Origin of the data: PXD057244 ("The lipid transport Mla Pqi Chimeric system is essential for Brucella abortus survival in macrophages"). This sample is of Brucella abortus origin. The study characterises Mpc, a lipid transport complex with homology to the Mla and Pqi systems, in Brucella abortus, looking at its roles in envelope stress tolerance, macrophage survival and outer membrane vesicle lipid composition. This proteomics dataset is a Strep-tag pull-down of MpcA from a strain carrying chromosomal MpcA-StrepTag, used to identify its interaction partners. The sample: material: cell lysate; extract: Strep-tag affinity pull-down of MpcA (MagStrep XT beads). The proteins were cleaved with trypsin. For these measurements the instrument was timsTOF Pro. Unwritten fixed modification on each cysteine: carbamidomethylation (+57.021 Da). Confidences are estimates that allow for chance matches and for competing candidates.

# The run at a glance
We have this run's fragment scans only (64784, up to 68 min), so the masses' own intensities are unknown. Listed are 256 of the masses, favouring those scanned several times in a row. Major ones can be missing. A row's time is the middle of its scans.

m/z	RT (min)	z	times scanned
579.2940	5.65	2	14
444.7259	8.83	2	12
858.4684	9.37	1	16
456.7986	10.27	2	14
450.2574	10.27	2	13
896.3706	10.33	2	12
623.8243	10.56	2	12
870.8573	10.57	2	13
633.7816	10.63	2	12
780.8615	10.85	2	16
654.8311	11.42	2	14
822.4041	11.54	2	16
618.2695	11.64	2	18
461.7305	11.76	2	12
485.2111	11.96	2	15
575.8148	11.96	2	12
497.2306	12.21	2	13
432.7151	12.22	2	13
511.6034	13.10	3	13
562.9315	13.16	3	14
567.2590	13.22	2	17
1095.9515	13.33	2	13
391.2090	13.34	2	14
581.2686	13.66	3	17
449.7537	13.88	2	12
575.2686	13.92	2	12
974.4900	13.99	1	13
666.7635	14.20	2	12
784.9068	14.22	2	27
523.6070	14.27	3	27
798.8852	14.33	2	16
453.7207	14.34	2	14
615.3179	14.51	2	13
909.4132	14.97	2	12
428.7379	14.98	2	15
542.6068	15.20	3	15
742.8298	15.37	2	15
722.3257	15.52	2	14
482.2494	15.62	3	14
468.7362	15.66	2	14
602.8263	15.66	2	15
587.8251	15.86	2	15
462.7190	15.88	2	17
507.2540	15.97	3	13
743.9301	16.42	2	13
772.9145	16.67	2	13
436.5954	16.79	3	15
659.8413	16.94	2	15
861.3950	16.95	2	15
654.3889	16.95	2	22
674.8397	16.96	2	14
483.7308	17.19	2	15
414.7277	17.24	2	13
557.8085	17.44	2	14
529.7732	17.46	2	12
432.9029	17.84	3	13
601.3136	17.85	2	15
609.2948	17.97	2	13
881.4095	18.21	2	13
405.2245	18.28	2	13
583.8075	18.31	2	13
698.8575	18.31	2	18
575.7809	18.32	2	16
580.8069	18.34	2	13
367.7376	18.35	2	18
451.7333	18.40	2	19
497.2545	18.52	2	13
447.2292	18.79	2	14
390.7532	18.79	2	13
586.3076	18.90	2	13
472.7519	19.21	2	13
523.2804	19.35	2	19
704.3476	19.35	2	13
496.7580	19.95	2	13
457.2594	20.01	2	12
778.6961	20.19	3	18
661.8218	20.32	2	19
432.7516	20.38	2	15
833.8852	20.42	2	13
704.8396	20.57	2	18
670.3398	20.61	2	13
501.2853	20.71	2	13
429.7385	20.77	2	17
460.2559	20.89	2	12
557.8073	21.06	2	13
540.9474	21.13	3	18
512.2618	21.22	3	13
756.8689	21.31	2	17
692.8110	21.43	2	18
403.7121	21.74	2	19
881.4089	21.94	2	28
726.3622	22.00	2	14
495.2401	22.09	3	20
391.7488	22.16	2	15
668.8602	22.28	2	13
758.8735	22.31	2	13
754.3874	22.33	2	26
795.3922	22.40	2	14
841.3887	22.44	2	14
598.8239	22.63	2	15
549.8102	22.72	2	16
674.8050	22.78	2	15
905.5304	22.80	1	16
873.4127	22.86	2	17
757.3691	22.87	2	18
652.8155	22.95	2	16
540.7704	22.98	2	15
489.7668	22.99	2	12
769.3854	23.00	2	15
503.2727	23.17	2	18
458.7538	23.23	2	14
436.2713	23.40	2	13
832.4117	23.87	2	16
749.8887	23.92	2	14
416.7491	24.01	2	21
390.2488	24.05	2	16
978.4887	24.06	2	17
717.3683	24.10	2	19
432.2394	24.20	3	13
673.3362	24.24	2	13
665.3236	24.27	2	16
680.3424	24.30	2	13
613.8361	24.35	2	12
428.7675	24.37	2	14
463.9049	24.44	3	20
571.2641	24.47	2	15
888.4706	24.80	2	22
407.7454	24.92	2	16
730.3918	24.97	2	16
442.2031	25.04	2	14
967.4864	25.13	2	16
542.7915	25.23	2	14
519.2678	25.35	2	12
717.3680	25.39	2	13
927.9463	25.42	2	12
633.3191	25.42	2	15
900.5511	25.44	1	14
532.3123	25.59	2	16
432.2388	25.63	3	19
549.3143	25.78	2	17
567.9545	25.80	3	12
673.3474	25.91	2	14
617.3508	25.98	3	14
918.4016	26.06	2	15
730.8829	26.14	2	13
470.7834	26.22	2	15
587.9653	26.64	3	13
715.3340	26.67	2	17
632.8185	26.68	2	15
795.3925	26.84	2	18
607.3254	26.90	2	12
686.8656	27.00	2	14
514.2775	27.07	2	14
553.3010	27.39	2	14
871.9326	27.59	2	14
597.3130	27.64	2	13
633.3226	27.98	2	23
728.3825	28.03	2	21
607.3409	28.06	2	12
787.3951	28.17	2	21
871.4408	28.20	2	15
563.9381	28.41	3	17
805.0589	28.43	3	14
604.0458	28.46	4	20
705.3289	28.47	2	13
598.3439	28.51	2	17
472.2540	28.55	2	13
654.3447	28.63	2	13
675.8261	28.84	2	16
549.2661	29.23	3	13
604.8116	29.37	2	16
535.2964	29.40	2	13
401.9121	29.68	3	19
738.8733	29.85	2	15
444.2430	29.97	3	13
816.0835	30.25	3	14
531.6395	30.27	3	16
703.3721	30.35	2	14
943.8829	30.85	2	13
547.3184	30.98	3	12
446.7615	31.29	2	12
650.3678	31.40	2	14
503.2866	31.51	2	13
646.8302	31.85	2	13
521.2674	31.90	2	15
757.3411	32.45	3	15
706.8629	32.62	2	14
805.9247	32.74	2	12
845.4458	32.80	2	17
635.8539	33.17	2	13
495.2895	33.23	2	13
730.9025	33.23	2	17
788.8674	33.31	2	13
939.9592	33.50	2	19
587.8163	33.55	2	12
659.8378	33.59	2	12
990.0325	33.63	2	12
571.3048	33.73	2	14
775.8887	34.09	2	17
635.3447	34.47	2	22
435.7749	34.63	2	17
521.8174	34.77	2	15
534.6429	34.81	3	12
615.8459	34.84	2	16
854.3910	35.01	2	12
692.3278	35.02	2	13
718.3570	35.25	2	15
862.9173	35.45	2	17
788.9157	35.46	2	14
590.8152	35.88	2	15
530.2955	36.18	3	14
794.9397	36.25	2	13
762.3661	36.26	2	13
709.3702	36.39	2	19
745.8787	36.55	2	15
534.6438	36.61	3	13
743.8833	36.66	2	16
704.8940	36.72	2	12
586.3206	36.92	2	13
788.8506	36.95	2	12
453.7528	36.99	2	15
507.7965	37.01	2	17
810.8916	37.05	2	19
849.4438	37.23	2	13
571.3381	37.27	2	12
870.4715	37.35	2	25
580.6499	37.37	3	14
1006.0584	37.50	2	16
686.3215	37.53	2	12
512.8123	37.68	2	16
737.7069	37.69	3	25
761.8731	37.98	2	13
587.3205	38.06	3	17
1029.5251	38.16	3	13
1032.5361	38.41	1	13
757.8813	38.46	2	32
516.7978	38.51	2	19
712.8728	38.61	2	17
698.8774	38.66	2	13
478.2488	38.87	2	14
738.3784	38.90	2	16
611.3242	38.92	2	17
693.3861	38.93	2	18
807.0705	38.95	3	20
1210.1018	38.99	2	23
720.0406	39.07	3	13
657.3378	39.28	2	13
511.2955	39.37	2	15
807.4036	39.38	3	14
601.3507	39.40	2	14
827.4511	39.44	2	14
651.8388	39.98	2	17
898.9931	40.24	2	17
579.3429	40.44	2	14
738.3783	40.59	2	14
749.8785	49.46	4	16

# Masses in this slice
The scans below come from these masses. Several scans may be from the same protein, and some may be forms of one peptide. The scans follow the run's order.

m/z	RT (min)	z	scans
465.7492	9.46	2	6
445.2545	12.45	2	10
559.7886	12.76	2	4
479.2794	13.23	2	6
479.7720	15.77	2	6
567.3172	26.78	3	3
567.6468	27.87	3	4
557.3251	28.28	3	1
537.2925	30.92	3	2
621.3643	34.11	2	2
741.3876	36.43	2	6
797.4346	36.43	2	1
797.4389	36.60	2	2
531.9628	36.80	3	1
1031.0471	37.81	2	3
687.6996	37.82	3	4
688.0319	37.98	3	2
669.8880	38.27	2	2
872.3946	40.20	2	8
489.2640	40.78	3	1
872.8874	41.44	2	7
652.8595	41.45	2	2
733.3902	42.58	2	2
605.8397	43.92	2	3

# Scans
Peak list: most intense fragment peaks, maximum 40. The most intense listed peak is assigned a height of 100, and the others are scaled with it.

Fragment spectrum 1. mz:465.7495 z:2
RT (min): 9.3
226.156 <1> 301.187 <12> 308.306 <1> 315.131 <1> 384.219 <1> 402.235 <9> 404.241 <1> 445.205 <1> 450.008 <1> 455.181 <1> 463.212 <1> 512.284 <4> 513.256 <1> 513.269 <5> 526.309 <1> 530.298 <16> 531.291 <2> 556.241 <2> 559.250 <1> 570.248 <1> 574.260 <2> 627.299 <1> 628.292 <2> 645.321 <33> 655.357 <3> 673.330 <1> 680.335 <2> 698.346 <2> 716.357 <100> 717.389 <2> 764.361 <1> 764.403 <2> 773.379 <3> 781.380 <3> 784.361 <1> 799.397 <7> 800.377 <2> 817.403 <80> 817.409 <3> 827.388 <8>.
Ion assignments: [(301.187, "y3"), (402.235, "y4"), (530.298, "y5"), (645.321, "y6"), (716.357, "y7"), (817.403, "y8"), (226.156, "y2-H2O"), (512.284, "y5-H2O"), (513.269, "y5-NH3"), (628.292, "y6-NH3"), (698.346, "y7-H2O"), (799.397, "y8-H2O"), (800.377, "y8-NH3"), (315.131, "internal ADQ")]
Interpretation: ITADQTGPK
Confidence in the match: firm, 99%
Close rivals: none in contention

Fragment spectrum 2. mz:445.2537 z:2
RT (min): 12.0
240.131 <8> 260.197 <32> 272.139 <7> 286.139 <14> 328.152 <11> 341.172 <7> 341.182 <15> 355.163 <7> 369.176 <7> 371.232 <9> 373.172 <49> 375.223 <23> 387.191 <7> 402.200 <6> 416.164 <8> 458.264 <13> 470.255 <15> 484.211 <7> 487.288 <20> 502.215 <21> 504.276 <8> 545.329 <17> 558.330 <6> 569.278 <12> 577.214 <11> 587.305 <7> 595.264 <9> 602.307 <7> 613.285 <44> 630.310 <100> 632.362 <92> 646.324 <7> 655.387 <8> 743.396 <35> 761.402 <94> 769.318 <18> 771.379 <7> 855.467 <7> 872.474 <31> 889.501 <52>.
Ion assignments: [(260.197, "y2"), (375.223, "y3"), (545.329, "y5"), (632.362, "y6"), (761.402, "y7"), (402.200, "b4"), (630.310, "b6"), (743.396, "b7"), (240.131, "b2-H2O"), (328.152, "b3-NH3"), (613.285, "b6-NH3"), (889.501, "precursor"), (286.139, "internal GID"), (373.172, "internal SGID"), (387.191, "internal ESGI")]
Interpretation: KESGIDLK
Confidence in the match: firm, 99%
Close rivals: none in contention

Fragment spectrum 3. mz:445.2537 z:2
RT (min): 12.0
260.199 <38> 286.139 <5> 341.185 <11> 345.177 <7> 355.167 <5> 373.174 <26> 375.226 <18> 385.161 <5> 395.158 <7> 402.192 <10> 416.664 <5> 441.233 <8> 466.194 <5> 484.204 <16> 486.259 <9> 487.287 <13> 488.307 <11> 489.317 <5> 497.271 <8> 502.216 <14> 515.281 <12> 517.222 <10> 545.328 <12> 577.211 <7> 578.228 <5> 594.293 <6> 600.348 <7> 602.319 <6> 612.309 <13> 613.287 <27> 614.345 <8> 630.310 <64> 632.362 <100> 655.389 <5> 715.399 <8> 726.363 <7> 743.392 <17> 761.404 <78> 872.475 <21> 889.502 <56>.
Same precursor as scan 2 and at about the same time. The peaks in common include that scan's b4, b6, b7, y2, y3, y5, y6 and y7.
Ion assignments: [(260.199, "y2"), (375.226, "y3"), (488.307, "y4"), (545.328, "y5"), (632.362, "y6"), (761.404, "y7"), (345.177, "b3"), (402.192, "b4"), (515.281, "b5"), (630.310, "b6"), (743.392, "b7"), (614.345, "y6-H2O"), (497.271, "b5-H2O"), (613.287, "b6-NH3"), (726.363, "b7-NH3"), (487.287, "a5"), (602.319, "a6"), (715.399, "a7"), (889.502, "precursor"), (286.139, "internal GID"), (373.174, "internal SGID")]
Interpretation: KESGIDLK
Confidence in the match: firm, 99%
Close rivals: none in contention

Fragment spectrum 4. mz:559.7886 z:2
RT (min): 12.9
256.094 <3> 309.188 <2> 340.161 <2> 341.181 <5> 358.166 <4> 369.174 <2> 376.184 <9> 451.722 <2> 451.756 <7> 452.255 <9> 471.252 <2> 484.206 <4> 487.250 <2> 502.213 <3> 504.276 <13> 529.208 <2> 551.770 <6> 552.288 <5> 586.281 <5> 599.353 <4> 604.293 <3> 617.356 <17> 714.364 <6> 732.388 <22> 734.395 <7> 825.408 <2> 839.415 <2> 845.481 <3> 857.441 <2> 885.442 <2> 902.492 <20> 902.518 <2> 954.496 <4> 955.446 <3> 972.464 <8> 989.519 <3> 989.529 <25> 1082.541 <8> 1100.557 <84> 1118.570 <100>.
Ion assignments: [(376.184, "y3"), (504.276, "y4"), (617.356, "y5"), (309.188, "y5²⁺"), (732.388, "y6"), (845.481, "y7"), (902.492, "y8"), (451.756, "y8²⁺"), (989.529, "y9"), (502.213, "b5"), (857.441, "b8"), (972.464, "b9"), (358.166, "y3-H2O"), (487.250, "y4-NH3"), (599.353, "y5-H2O"), (714.364, "y6-H2O"), (256.094, "b3-H2O"), (369.174, "b4-H2O"), (484.206, "b5-H2O"), (839.415, "b8-H2O"), (955.446, "b9-NH3"), (1118.570, "precursor")]
Interpretation: ESGIDLKNDK
Confidence in the match: firm, 99%
Close rivals: none in contention

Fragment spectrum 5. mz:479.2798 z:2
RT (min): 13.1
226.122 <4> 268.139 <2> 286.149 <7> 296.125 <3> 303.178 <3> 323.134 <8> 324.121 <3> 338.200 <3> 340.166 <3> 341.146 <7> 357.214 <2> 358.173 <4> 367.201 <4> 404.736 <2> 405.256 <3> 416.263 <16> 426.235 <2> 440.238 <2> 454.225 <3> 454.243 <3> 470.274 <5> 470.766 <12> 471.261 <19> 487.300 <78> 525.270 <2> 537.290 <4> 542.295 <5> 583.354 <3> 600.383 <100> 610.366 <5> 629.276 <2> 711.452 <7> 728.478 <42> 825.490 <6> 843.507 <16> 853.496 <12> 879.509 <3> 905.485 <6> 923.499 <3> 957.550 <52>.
Ion assignments: [(303.178, "y2"), (416.263, "y3"), (487.300, "y4"), (600.383, "y5"), (728.478, "y6"), (843.507, "y7"), (358.173, "b3"), (471.261, "b4"), (542.295, "b5"), (286.149, "y2-NH3"), (583.354, "y5-NH3"), (711.452, "y6-NH3"), (825.490, "y7-H2O"), (340.166, "b3-H2O"), (341.146, "b3-NH3"), (525.270, "b5-NH3"), (470.274, "precursor-H2O²⁺"), (470.766, "precursor-NH3²⁺"), (957.550, "precursor"), (357.214, "internal DKL")]
Interpretation: NDKLALQR
Confidence in the match: firm, 99%
Close rivals: none in contention

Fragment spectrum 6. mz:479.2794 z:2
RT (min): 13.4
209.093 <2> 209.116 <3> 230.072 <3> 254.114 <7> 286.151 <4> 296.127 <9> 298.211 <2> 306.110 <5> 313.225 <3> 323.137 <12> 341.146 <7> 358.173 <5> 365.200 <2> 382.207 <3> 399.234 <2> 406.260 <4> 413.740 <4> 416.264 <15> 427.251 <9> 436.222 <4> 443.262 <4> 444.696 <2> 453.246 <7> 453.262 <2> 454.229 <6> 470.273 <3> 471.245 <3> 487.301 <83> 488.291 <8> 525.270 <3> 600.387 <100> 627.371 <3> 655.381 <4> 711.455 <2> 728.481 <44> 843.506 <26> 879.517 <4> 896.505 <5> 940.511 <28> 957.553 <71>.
Same precursor as scan 5 and at about the same time. Recurring here: that scan's b3, y3, y4, y5, y6 and y7.
Ion assignments: [(416.264, "y3"), (487.301, "y4"), (600.387, "y5"), (728.481, "y6"), (843.506, "y7"), (358.173, "b3"), (655.381, "b6"), (286.151, "y2-NH3"), (399.234, "y3-NH3"), (711.455, "y6-NH3"), (413.740, "y7-NH3²⁺"), (341.146, "b3-NH3"), (453.246, "b4-H2O"), (454.229, "b4-NH3"), (525.270, "b5-NH3"), (470.273, "precursor-H2O²⁺"), (957.553, "precursor"), (313.225, "internal KLA")]
Interpretation: NDKLALQR
Confidence in the match: firm, 99%
Close rivals: none in contention

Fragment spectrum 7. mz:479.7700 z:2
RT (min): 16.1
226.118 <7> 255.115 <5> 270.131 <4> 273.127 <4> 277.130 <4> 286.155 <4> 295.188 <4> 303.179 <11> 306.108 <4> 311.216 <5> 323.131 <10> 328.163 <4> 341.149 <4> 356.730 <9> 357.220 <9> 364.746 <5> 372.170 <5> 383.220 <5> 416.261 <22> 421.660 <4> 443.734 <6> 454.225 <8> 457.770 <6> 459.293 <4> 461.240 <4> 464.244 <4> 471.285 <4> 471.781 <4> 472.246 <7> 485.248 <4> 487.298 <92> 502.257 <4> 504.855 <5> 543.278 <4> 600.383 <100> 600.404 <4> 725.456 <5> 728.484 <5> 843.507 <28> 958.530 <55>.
Compared with scan 5, the neutral mass is about 0.98 Da heavier. The peaks in common include scan 5's y2, y3, y4, y5, y6 and y7. Moved by the same mass: that scan's b4 to 472.246, b5 to 543.278.
Ion assignments: [(303.179, "y2"), (416.261, "y3"), (487.298, "y4"), (600.383, "y5"), (728.484, "y6"), (364.746, "y6²⁺"), (843.507, "y7"), (472.246, "b4"), (543.278, "b5"), (286.155, "y2-NH3"), (341.149, "b3-H2O"), (454.225, "b4-H2O"), (958.530, "precursor")]
Interpretation: N(+0.98)DKLALQR
Confidence in the match: firm, 99%
Close rivals: none in contention

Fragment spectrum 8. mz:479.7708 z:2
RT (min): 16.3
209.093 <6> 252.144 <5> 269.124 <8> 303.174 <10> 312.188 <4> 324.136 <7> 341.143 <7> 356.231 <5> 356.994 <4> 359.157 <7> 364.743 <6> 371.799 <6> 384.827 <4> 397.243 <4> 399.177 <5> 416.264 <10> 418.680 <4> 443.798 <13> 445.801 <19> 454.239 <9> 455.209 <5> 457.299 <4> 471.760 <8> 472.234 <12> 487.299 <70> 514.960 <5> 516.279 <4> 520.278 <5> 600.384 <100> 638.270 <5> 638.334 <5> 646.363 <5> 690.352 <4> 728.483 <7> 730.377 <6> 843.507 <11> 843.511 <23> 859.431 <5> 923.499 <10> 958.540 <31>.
The same precursor as scan 7 and at about the same time. Shared peaks include scan 7's b4, y2, y3, y4, y5, y6, y6²⁺ and y7.
Ion assignments: [(303.174, "y2"), (416.264, "y3"), (487.299, "y4"), (600.384, "y5"), (728.483, "y6"), (364.743, "y6²⁺"), (843.507, "y7"), (359.157, "b3"), (472.234, "b4"), (356.231, "y6-NH3²⁺"), (341.143, "b3-H2O"), (455.209, "b4-NH3"), (958.540, "precursor")]
Interpretation: N(+0.98)DKLALQR
Confidence in the match: firm, 99%
Close rivals: none in contention

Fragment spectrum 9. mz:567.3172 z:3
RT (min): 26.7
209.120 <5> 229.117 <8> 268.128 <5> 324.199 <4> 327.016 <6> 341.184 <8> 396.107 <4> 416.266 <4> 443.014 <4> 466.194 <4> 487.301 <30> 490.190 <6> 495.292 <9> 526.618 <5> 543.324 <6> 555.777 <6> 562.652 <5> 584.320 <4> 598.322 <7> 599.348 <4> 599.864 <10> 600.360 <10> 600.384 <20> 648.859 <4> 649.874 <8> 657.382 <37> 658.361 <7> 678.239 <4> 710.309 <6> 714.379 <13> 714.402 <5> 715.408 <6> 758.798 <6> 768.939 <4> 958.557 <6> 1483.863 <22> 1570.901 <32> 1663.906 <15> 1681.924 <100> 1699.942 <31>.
Compared with scan 4, this peptide measures about 581.37 Da heavier. Shifted by that mass, divided by the ion's charge: that scan's y5²⁺ to 599.864 (y10²⁺ here), y8 to 1483.863 (y13 here), y9 to 1570.901 (y14 here).
Ion assignments: [(416.266, "y3"), (487.301, "y4"), (600.384, "y5"), (543.324, "y9²⁺"), (599.864, "y10²⁺"), (657.382, "y11²⁺"), (1483.863, "y13"), (495.292, "y13³⁺"), (1570.901, "y14"), (648.859, "y11-NH3²⁺"), (598.322, "b11-H2O²⁺"), (1699.942, "precursor"), (600.360, "y10²⁺ isotope")]
Interpretation: ESGIDLKNDKLALQR
Confidence in the match: firm, 98%
Close rivals: none in contention

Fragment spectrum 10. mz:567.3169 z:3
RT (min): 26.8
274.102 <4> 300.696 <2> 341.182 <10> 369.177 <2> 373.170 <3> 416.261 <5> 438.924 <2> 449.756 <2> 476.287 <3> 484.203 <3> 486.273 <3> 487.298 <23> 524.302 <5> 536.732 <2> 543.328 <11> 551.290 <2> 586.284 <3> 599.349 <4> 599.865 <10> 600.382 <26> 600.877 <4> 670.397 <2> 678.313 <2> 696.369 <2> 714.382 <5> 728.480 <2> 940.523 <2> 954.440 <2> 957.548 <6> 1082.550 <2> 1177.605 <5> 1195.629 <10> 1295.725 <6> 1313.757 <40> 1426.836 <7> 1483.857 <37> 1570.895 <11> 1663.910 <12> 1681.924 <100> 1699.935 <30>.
The same precursor as scan 9 and at about the same time. The peaks in common include that scan's y3, y4, y5, y9²⁺, y10²⁺, y13 and y14.
Ion assignments: [(416.261, "y3"), (487.298, "y4"), (600.382, "y5"), (300.696, "y5²⁺"), (728.480, "y6"), (957.548, "y8"), (543.328, "y9²⁺"), (599.865, "y10²⁺"), (1313.757, "y11"), (1426.836, "y12"), (476.287, "y12³⁺"), (1483.857, "y13"), (1570.895, "y14"), (524.302, "y14³⁺"), (274.102, "b3"), (940.523, "y8-NH3"), (1295.725, "y11-H2O"), (369.177, "b4-H2O"), (484.203, "b5-H2O"), (954.440, "b9-H2O"), (1082.550, "b10-H2O"), (1195.629, "b11-H2O"), (1699.935, "precursor"), (373.170, "internal SGID")]
Interpretation: ESGIDLKNDKLALQR
Confidence in the match: firm, 99%
Close rivals: none in contention

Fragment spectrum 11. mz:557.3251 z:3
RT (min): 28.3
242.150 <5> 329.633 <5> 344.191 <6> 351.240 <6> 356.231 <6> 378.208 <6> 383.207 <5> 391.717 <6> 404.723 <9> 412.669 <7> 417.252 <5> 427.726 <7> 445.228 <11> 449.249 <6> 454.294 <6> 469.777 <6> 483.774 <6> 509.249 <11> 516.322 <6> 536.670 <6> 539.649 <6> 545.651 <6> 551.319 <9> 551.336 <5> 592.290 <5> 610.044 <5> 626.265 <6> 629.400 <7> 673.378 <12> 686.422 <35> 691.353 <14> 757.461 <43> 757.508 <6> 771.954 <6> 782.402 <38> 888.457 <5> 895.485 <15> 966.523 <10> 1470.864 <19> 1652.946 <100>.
Ion assignments: [(516.322, "y4"), (629.400, "y5"), (686.422, "y6"), (757.461, "y7"), (1470.864, "y14"), (391.717, "b8-H2O²⁺"), (483.774, "b10-H2O²⁺"), (551.319, "precursor-H2O³⁺"), (242.150, "internal IAG")]
Interpretation: QATKDAGKIAGLEVLR
Confidence in the match: good, 90%
Close rivals: none in contention

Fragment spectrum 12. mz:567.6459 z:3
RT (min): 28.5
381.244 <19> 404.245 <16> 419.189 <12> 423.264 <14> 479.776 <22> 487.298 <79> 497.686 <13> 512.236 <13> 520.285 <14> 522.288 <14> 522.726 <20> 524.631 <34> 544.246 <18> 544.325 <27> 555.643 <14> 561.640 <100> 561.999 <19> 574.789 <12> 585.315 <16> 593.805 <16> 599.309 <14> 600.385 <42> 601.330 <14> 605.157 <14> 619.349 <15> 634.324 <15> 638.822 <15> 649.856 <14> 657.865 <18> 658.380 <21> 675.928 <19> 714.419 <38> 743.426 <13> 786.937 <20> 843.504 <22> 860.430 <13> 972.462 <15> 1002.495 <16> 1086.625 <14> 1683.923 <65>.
Against scan 9, the neutral mass is about 0.99 Da heavier. Shared peaks include scan 9's y4 and y5. Shifted by that mass, divided by the ion's charge: scan 9's y11²⁺ to 657.865.
Ion assignments: [(487.298, "y4"), (600.385, "y5"), (843.504, "y7"), (479.776, "y8²⁺"), (1086.625, "y9"), (657.865, "y11²⁺"), (714.419, "y12²⁺"), (524.631, "y14³⁺"), (599.309, "b11-NH3²⁺"), (634.324, "b12-H2O²⁺"), (561.640, "precursor-H2O³⁺")]
Interpretation: ESGIDLKN(+0.98)DKLALQR
Confidence in the match: good, 95%
Close rivals: none in contention

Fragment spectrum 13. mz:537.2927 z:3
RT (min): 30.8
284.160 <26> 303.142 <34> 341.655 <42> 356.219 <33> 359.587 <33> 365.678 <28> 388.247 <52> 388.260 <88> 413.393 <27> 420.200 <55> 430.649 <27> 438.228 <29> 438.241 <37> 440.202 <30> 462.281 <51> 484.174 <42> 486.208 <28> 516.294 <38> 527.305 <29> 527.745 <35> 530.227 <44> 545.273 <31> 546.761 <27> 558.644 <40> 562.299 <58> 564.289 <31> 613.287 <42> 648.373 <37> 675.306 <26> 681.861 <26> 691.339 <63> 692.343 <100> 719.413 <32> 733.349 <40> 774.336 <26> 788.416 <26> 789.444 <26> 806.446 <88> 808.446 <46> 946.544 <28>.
Ion assignments: [(388.260, "y3"), (648.373, "y5"), (719.413, "y6"), (806.446, "y7"), (691.339, "b6"), (545.273, "b5-H2O"), (546.761, "b10-NH3²⁺")]
Interpretation: KYSPSQISAM(+15.99)ILQK
Confidence in the match: good, 90%
Close rivals: none in contention

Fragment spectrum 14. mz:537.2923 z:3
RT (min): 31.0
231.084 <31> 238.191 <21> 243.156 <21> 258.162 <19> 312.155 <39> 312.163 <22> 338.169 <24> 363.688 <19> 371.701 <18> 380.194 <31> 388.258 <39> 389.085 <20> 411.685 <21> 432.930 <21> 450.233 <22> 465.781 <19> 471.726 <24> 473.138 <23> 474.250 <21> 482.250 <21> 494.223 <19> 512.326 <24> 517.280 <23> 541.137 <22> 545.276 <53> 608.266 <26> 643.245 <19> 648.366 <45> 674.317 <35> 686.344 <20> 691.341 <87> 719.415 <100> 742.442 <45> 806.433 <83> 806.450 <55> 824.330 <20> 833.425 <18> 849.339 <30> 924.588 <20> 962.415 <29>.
The same precursor as scan 13 and at about the same time. Shared peaks include scan 13's b6, y3, y5, y6 and y7.
Ion assignments: [(388.258, "y3"), (648.366, "y5"), (719.415, "y6"), (806.450, "y7"), (691.341, "b6"), (545.276, "b5-H2O"), (674.317, "b6-NH3")]
Interpretation: KYSPSQISAM(+15.99)ILQK
Confidence in the match: good, 90%
Close rivals: none in contention

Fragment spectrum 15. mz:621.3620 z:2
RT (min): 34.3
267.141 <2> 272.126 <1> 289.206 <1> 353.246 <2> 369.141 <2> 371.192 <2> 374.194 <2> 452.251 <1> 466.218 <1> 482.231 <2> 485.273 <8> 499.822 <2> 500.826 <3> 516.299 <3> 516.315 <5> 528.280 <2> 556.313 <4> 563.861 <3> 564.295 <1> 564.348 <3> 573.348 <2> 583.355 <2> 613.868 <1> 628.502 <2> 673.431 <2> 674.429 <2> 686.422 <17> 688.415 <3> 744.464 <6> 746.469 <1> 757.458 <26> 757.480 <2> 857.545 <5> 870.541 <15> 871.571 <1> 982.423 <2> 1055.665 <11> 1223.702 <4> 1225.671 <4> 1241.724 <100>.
Against scan 11, the neutral mass is about 428.24 Da lighter. The peaks in common include scan 11's y4, y6 and y7.
Ion assignments: [(516.315, "y4"), (686.422, "y6"), (757.458, "y7"), (870.541, "y8"), (499.822, "y9²⁺"), (1055.665, "y10"), (485.273, "b5"), (556.313, "b6"), (1241.724, "precursor"), (371.192, "internal AGLE")]
Interpretation: DAGKIAGLEVLR
Confidence in the match: firm, 99%
Close rivals: none in contention

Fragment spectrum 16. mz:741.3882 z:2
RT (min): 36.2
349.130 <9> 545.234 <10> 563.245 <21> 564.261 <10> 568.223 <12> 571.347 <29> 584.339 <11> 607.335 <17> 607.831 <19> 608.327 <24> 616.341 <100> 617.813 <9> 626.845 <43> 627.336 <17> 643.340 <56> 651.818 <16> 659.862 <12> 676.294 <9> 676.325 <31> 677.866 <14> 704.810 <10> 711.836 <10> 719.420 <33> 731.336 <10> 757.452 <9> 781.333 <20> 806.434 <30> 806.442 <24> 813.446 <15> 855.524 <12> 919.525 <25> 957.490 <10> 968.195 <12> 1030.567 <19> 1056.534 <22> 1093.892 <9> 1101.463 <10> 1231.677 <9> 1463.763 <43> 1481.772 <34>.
Compared with scan 14, the neutral mass is about 128.09 Da lighter. Shared peaks include that scan's y6 and y7. Moved by the same mass: that scan's b6 to 563.245 (b5 here).
Ion assignments: [(719.420, "y6"), (806.442, "y7"), (919.525, "y8"), (1231.677, "y11"), (616.341, "y11²⁺"), (659.862, "y12²⁺"), (563.245, "b5"), (676.325, "b6"), (1030.567, "y9-NH3"), (584.339, "y11-CH4SO²⁺"), (607.335, "y11-H2O²⁺"), (607.831, "y11-NH3²⁺"), (545.234, "b5-H2O"), (1481.772, "precursor")]
Interpretation: YSPSQISAM(+15.99)ILQK
Confidence in the match: good, 90%
Close rivals: none in contention

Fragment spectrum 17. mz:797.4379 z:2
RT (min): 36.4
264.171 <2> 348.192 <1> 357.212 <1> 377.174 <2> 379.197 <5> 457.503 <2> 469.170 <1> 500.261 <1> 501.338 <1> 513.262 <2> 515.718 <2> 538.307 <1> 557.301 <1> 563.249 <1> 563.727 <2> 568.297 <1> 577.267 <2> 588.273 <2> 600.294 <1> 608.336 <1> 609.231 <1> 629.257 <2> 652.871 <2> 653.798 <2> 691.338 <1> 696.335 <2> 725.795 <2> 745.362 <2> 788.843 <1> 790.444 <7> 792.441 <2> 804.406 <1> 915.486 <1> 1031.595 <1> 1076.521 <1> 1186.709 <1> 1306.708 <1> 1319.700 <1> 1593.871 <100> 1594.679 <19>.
Ion assignments: [(501.338, "y4"), (790.444, "y7"), (1031.595, "y9"), (608.336, "y11²⁺"), (379.197, "b3"), (691.338, "b6"), (1319.700, "b12"), (264.171, "a2"), (1593.871, "precursor")]
Interpretation: KYSPSQISAMILQK
Confidence in the match: good, 90%
Close rivals: none in contention

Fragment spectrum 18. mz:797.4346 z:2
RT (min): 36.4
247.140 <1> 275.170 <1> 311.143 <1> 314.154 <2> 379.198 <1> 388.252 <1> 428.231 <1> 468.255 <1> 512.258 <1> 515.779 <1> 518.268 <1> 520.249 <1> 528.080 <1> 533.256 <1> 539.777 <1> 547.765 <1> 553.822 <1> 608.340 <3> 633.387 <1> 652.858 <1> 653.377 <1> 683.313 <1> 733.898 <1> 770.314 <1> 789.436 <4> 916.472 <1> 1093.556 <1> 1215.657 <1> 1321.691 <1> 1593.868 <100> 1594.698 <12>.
Ion assignments: [(275.170, "y2"), (388.252, "y3"), (1215.657, "y11"), (608.340, "y11²⁺"), (379.198, "b3"), (1093.556, "b10"), (1593.868, "precursor")]
Interpretation: KYSPSQISAMILQK
Confidence in the match: good, 90%
Close rivals: none in contention

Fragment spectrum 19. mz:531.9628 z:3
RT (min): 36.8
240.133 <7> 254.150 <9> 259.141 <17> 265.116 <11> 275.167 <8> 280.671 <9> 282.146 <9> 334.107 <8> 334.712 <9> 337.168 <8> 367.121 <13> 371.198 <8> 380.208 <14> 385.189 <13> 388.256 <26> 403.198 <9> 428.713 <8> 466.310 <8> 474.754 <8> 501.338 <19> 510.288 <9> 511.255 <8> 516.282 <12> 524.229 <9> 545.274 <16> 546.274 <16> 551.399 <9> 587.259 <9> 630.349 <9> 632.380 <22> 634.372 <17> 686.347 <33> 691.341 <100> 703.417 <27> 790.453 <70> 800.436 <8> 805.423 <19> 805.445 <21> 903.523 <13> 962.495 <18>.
The same neutral mass as scan 17, at another charge and at about the same time. Shared peaks include scan 17's b6, y4 and y7.
Ion assignments: [(275.167, "y2"), (388.256, "y3"), (501.338, "y4"), (632.380, "y5"), (703.417, "y6"), (790.453, "y7"), (903.523, "y8"), (282.146, "b5²⁺"), (691.341, "b6"), (962.495, "b9"), (545.274, "b5-H2O"), (337.168, "b6-H2O²⁺"), (403.198, "internal ISAM")]
Interpretation: KYSPSQISAMILQK
Confidence in the match: firm, 99%
Close rivals: none in contention

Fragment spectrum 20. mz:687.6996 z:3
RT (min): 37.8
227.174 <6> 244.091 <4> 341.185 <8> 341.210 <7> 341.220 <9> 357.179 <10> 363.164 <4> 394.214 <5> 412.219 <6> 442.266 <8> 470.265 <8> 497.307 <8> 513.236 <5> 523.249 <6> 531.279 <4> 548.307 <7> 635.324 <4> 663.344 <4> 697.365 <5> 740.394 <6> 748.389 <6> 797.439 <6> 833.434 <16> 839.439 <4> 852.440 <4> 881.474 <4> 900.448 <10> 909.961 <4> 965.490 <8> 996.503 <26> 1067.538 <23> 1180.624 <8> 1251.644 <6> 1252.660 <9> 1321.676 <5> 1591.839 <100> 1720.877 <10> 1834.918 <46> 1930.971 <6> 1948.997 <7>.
Ion assignments: [(548.307, "y5"), (663.344, "y6"), (833.434, "y8"), (996.503, "y9"), (1067.538, "y10"), (1180.624, "y11"), (1251.644, "y12"), (697.365, "y14²⁺"), (1591.839, "y16"), (1720.877, "y17"), (1834.918, "y18"), (227.174, "b2"), (341.220, "b3"), (470.265, "b4"), (881.474, "b9"), (531.279, "y5-NH3"), (852.440, "y17-NH3²⁺"), (1930.971, "y19-NH3"), (965.490, "y19-H2O²⁺"), (442.266, "a4"), (244.091, "internal NE"), (341.185, "internal PTAA"), (357.179, "internal INE"), (412.219, "internal PTAAA")]
Interpretation: IINEPTAAALAYGLDKSEGK
Confidence in the match: firm, 99%
Close rivals: none in contention

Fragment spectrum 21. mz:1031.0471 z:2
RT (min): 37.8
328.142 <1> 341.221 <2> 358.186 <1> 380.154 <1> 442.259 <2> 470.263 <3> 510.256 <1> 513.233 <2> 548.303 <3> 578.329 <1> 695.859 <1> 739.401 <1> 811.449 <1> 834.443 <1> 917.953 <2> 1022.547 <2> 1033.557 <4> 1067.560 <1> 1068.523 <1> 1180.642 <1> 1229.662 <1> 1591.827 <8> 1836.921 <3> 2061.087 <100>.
Same neutral mass as scan 20, at another charge and at about the same time. Recurring here: scan 20's b3, b4, y5, y11 and y16.
Ion assignments: [(548.303, "y5"), (1180.642, "y11"), (1591.827, "y16"), (917.953, "y18²⁺"), (341.221, "b3"), (470.263, "b4"), (739.401, "b7"), (1022.547, "precursor-NH3²⁺"), (2061.087, "precursor")]
Interpretation: IINEPTAAALAYGLDKSEGK
Confidence in the match: good, 90%
Close rivals: none in contention

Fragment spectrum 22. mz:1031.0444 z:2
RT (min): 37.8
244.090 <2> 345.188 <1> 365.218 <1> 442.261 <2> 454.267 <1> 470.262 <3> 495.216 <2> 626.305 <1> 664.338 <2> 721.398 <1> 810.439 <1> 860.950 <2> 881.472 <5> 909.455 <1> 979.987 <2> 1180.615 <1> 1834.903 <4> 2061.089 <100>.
The same neutral mass as scan 20, at another charge and at about the same time. The peaks in common include that scan's b4, b9, y11 and y18.
Ion assignments: [(1180.615, "y11"), (860.950, "y17²⁺"), (1834.903, "y18"), (470.262, "b4"), (810.439, "b8"), (881.472, "b9"), (909.455, "y18-NH3²⁺"), (721.398, "b7-H2O"), (2061.089, "precursor")]
Interpretation: IINEPTAAALAYGLDKSEGK
Confidence in the match: good, 90%
Close rivals: none in contention

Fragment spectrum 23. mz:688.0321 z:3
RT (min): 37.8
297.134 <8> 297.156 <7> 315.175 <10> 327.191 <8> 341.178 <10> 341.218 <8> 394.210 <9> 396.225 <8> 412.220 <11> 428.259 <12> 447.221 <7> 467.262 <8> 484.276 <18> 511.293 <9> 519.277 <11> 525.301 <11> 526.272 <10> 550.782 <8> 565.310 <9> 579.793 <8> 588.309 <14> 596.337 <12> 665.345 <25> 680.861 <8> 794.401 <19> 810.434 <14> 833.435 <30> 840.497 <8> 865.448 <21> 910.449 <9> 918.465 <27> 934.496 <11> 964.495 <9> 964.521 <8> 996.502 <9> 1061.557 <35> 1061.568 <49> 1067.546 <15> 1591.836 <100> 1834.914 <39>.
Ion assignments: [(833.435, "y8"), (996.502, "y9"), (1067.546, "y10"), (1591.836, "y16"), (1834.914, "y18"), (341.218, "b3"), (810.434, "b8"), (412.220, "internal PTAAA"), (525.301, "internal PTAAAL")]
Interpretation: IINEPTAAALAYGLDKSEGK as its M+1 isotope
Confidence in the match: fair, 70%
Close rivals: IIN(+0.98)EPTAAALAYGLDKSEGK (speculative, 10%); something else (speculative, 20%)

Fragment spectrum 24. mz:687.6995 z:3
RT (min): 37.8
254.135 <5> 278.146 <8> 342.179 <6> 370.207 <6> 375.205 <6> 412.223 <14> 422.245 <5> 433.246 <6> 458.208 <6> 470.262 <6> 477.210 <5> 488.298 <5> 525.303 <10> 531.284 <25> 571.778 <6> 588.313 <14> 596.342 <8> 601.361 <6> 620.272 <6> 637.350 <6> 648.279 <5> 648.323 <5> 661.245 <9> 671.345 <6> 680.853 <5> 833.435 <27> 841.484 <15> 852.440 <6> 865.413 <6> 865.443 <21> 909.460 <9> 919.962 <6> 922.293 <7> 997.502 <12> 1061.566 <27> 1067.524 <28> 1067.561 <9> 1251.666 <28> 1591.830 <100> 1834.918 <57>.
Same precursor as scan 20 and at about the same time. Shared peaks include that scan's b4, y8, y12, y16 and y18.
Ion assignments: [(833.435, "y8"), (1251.666, "y12"), (1591.830, "y16"), (1834.918, "y18"), (470.262, "b4"), (525.303, "internal PTAAAL")]
Interpretation: IINEPTAAALAYGLDKSEGK
Confidence in the match: good, 90%
Close rivals: none in contention

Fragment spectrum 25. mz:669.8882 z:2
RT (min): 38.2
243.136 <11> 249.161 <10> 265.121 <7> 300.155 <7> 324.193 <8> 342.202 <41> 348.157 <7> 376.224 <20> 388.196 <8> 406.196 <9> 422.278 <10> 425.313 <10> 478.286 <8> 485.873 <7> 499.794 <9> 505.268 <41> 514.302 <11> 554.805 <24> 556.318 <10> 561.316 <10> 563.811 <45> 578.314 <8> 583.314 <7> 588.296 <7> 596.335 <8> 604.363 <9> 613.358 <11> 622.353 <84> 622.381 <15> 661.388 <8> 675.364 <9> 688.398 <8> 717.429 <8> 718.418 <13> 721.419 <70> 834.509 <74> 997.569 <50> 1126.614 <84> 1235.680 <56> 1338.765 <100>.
Ion assignments: [(422.278, "y3"), (622.353, "y5"), (721.419, "y6"), (834.509, "y7"), (997.569, "y8"), (1126.614, "y9"), (563.811, "y9²⁺"), (342.202, "b3"), (505.268, "b4"), (717.429, "b6"), (554.805, "y9-H2O²⁺"), (324.193, "b3-H2O"), (1338.765, "precursor"), (300.155, "internal VAE"), (348.157, "internal AEF"), (376.224, "internal YLV"), (406.196, "internal EYL")]
Interpretation: LVEYLVAEFKK
Confidence in the match: firm, 99%
Close rivals: none in contention

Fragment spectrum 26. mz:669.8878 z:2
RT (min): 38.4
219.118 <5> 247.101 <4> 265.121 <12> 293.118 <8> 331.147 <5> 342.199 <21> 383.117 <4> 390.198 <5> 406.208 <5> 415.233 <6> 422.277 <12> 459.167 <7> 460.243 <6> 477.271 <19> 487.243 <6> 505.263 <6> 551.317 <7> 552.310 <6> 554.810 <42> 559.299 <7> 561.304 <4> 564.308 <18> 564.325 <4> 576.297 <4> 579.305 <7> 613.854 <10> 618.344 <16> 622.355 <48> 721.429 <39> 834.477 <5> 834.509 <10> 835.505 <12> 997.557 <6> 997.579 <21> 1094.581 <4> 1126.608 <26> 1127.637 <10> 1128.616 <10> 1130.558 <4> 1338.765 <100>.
The same precursor as scan 25 and at about the same time. The peaks in common include scan 25's b3, b4, y3, y5, y6, y7, y8 and y9.
Ion assignments: [(422.277, "y3"), (551.317, "y4"), (622.355, "y5"), (721.429, "y6"), (834.509, "y7"), (997.579, "y8"), (1126.608, "y9"), (342.199, "b3"), (505.263, "b4"), (618.344, "b5"), (554.810, "y9-H2O²⁺"), (477.271, "a4"), (1338.765, "precursor")]
Interpretation: LVEYLVAEFKK
Confidence in the match: firm, 99%
Close rivals: none in contention

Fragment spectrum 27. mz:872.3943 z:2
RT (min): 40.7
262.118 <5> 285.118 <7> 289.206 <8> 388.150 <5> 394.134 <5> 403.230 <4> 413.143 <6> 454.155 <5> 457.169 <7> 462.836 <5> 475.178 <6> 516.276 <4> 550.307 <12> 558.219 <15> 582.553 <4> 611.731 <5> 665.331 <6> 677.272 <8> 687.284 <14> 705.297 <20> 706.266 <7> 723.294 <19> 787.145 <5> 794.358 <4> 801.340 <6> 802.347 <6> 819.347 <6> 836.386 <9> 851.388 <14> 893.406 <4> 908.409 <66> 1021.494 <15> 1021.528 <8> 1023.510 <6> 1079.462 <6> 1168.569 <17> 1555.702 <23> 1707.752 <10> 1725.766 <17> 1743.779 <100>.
Ion assignments: [(403.230, "y3"), (665.331, "y5"), (794.358, "y6"), (851.388, "y7"), (908.409, "y8"), (1021.494, "y9"), (1168.569, "y10"), (1555.702, "y14"), (475.178, "b5"), (723.294, "b7"), (836.386, "b8"), (893.406, "b9"), (1079.462, "b11"), (285.118, "b3-H2O"), (457.169, "b5-H2O"), (558.219, "b6-H2O"), (706.266, "b7-NH3"), (819.347, "b8-NH3"), (1743.779, "precursor")]
Interpretation: STNGDTFLGGEDFDIR
Confidence in the match: firm, 99%
Close rivals: none in contention

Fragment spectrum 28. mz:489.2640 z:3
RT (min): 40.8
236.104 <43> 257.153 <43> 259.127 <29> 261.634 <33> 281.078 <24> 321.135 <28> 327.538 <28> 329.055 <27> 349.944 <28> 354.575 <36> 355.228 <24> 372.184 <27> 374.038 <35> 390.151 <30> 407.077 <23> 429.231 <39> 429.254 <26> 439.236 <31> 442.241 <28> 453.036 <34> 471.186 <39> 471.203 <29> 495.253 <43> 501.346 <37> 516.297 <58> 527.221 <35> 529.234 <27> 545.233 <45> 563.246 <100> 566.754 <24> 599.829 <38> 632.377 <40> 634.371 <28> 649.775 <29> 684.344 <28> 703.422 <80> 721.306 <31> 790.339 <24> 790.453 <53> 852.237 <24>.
Compared with scan 16, the neutral mass is about 15.99 Da lighter. Recurring here: scan 16's b5. Shifted by that mass: that scan's y6 to 703.422, y7 to 790.453.
Ion assignments: [(501.346, "y4"), (632.377, "y5"), (703.422, "y6"), (790.453, "y7"), (516.297, "y9²⁺"), (563.246, "b5"), (599.829, "y11-NH3²⁺"), (545.233, "b5-H2O"), (429.254, "internal AMIL")]
Interpretation: YSPSQISAMILQK
Confidence in the match: firm, 99%
Close rivals: none in contention

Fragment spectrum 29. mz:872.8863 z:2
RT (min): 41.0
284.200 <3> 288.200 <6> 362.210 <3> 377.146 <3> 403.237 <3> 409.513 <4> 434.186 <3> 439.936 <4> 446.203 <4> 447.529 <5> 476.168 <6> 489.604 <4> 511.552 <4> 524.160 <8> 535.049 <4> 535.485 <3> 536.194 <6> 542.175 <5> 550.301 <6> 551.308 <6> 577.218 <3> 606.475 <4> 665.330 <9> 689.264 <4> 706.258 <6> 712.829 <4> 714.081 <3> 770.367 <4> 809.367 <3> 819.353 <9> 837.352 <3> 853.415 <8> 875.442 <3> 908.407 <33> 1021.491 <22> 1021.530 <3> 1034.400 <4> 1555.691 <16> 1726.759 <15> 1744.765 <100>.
Compared with scan 27, the neutral mass is about 0.98 Da heavier. The peaks in common include scan 27's y3, y5, y8 and y9. Shifted by that mass: scan 27's b5 to 476.168, b8 to 837.352.
Ion assignments: [(288.200, "y2"), (403.237, "y3"), (550.301, "y4"), (665.330, "y5"), (908.407, "y8"), (1021.491, "y9"), (476.168, "b5"), (577.218, "b6"), (837.352, "b8"), (446.203, "y8-NH3²⁺"), (712.829, "y13-NH3²⁺"), (706.258, "b7-H2O"), (819.353, "b8-H2O"), (809.367, "a8"), (1744.765, "precursor"), (362.210, "internal TFL")]
Interpretation: STN(+0.98)GDTFLGGEDFDIR
Confidence in the match: good, 85%
Close rivals: something else (speculative, 15%)

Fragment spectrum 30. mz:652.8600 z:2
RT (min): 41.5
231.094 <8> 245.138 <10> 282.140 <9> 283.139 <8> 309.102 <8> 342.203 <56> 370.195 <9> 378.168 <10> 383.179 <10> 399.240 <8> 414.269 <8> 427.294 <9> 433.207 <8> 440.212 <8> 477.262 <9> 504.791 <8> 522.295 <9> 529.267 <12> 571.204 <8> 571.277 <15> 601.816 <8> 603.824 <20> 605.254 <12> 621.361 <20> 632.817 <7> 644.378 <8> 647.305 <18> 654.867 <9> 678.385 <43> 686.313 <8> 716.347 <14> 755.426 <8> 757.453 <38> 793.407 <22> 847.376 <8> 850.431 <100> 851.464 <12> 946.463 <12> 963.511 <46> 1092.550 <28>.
Ion assignments: [(522.295, "y4"), (621.361, "y5"), (678.385, "y6"), (793.407, "y7"), (850.431, "y8"), (963.511, "y9"), (1092.550, "y10"), (342.203, "b3"), (433.207, "internal GVFE")]
Interpretation: VLEIGDGVFEVK
Confidence in the match: firm, 99%
Close rivals: none in contention

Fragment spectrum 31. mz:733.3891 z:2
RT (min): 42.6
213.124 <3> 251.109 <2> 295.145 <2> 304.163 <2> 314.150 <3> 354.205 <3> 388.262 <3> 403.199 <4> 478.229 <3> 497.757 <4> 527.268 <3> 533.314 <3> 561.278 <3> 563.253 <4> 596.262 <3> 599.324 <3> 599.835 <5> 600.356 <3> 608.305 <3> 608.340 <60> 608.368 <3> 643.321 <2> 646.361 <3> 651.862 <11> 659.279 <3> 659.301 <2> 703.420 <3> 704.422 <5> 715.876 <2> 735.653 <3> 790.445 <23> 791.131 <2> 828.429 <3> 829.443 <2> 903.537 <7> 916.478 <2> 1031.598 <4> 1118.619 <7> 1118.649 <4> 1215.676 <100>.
Same neutral mass as scan 28, in a different charge state, but 2 min later. The peaks in common include scan 28's b5, y6 and y7.
Ion assignments: [(388.262, "y3"), (703.420, "y6"), (790.445, "y7"), (903.537, "y8"), (1031.598, "y9"), (1118.619, "y10"), (1215.676, "y11"), (608.340, "y11²⁺"), (651.862, "y12²⁺"), (563.253, "b5"), (599.835, "y11-NH3²⁺"), (659.301, "b6-NH3")]
Interpretation: YSPSQISAMILQK
Confidence in the match: firm, 99%
Close rivals: none in contention

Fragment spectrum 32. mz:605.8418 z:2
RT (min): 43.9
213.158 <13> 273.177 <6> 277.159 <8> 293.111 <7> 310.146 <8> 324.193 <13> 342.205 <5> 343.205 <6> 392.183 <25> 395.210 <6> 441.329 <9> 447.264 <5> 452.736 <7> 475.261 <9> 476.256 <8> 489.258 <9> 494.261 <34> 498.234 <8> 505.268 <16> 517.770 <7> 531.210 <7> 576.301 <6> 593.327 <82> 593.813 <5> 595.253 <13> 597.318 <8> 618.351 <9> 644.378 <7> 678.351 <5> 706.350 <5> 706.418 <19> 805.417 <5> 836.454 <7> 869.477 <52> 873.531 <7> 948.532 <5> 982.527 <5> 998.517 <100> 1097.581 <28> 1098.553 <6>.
Against scan 26, the neutral mass is about 128.09 Da lighter. Recurring here: scan 26's b3, b4 and b5. Shifted by that mass: that scan's y5 to 494.261 (y4 here), y6 to 593.327 (y5 here), y7 to 706.418 (y6 here), y8 to 869.477 (y7 here), y9 to 998.517 (y8 here).
Ion assignments: [(494.261, "y4"), (593.327, "y5"), (706.418, "y6"), (869.477, "y7"), (998.517, "y8"), (1097.581, "y9"), (213.158, "b2"), (342.205, "b3"), (505.268, "b4"), (618.351, "b5"), (277.159, "y2-NH3"), (476.256, "y4-H2O"), (576.301, "y5-NH3"), (324.193, "b3-H2O"), (597.318, "precursor-NH3²⁺"), (293.111, "internal EY"), (392.183, "internal VEY"), (447.264, "internal YLVA")]
Interpretation: LVEYLVAEFK
Confidence in the match: firm, 99%
Close rivals: none in contention

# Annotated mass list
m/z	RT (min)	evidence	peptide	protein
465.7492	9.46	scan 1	ITADQTGPK	dnaK
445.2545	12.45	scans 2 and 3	KESGIDLK	dnaK
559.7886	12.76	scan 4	ESGIDLKNDK	dnaK
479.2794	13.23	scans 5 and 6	NDKLALQR	dnaK
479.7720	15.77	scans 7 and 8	N(+0.98)DKLALQR	dnaK
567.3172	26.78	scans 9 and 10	ESGIDLKNDKLALQR	dnaK
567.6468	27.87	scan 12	ESGIDLKN(+0.98)DKLALQR	dnaK
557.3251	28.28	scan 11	QATKDAGKIAGLEVLR	dnaK
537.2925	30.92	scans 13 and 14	KYSPSQISAM(+15.99)ILQK	dnaK
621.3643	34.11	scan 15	DAGKIAGLEVLR	dnaK
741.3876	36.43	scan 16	YSPSQISAM(+15.99)ILQK	dnaK
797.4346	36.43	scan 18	KYSPSQISAMILQK	dnaK
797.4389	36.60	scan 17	KYSPSQISAMILQK	dnaK
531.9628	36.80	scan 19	KYSPSQISAMILQK	dnaK
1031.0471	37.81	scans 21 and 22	IINEPTAAALAYGLDKSEGK	dnaK
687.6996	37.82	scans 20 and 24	IINEPTAAALAYGLDKSEGK	dnaK
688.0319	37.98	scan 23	IINEPTAAALAYGLDKSEGK as its M+1 isotope (uncertain)	dnaK
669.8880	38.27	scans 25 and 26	LVEYLVAEFKK	dnaK
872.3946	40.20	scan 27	STNGDTFLGGEDFDIR	dnaK
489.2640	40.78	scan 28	YSPSQISAMILQK	dnaK
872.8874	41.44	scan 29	STN(+0.98)GDTFLGGEDFDIR	dnaK
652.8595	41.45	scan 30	VLEIGDGVFEVK	dnaK
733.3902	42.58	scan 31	YSPSQISAMILQK	dnaK
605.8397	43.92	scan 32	LVEYLVAEFK	dnaK

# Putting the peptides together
- Scans 1, 2, 3, 4, 5, 6, 7, 8, 9, 10, 11, 12, 13, 14, 15, 16, 17, 18, 19, 20, 21, 22, 23, 24, 25, 26, 27, 28, 29, 30, 31 and 32: 14 peptides of Chaperone protein DnaK (dnaK, Q57AD7). These scans cover residues 109-122, 152-187, 203-256 and 281-289 of its 637 residues.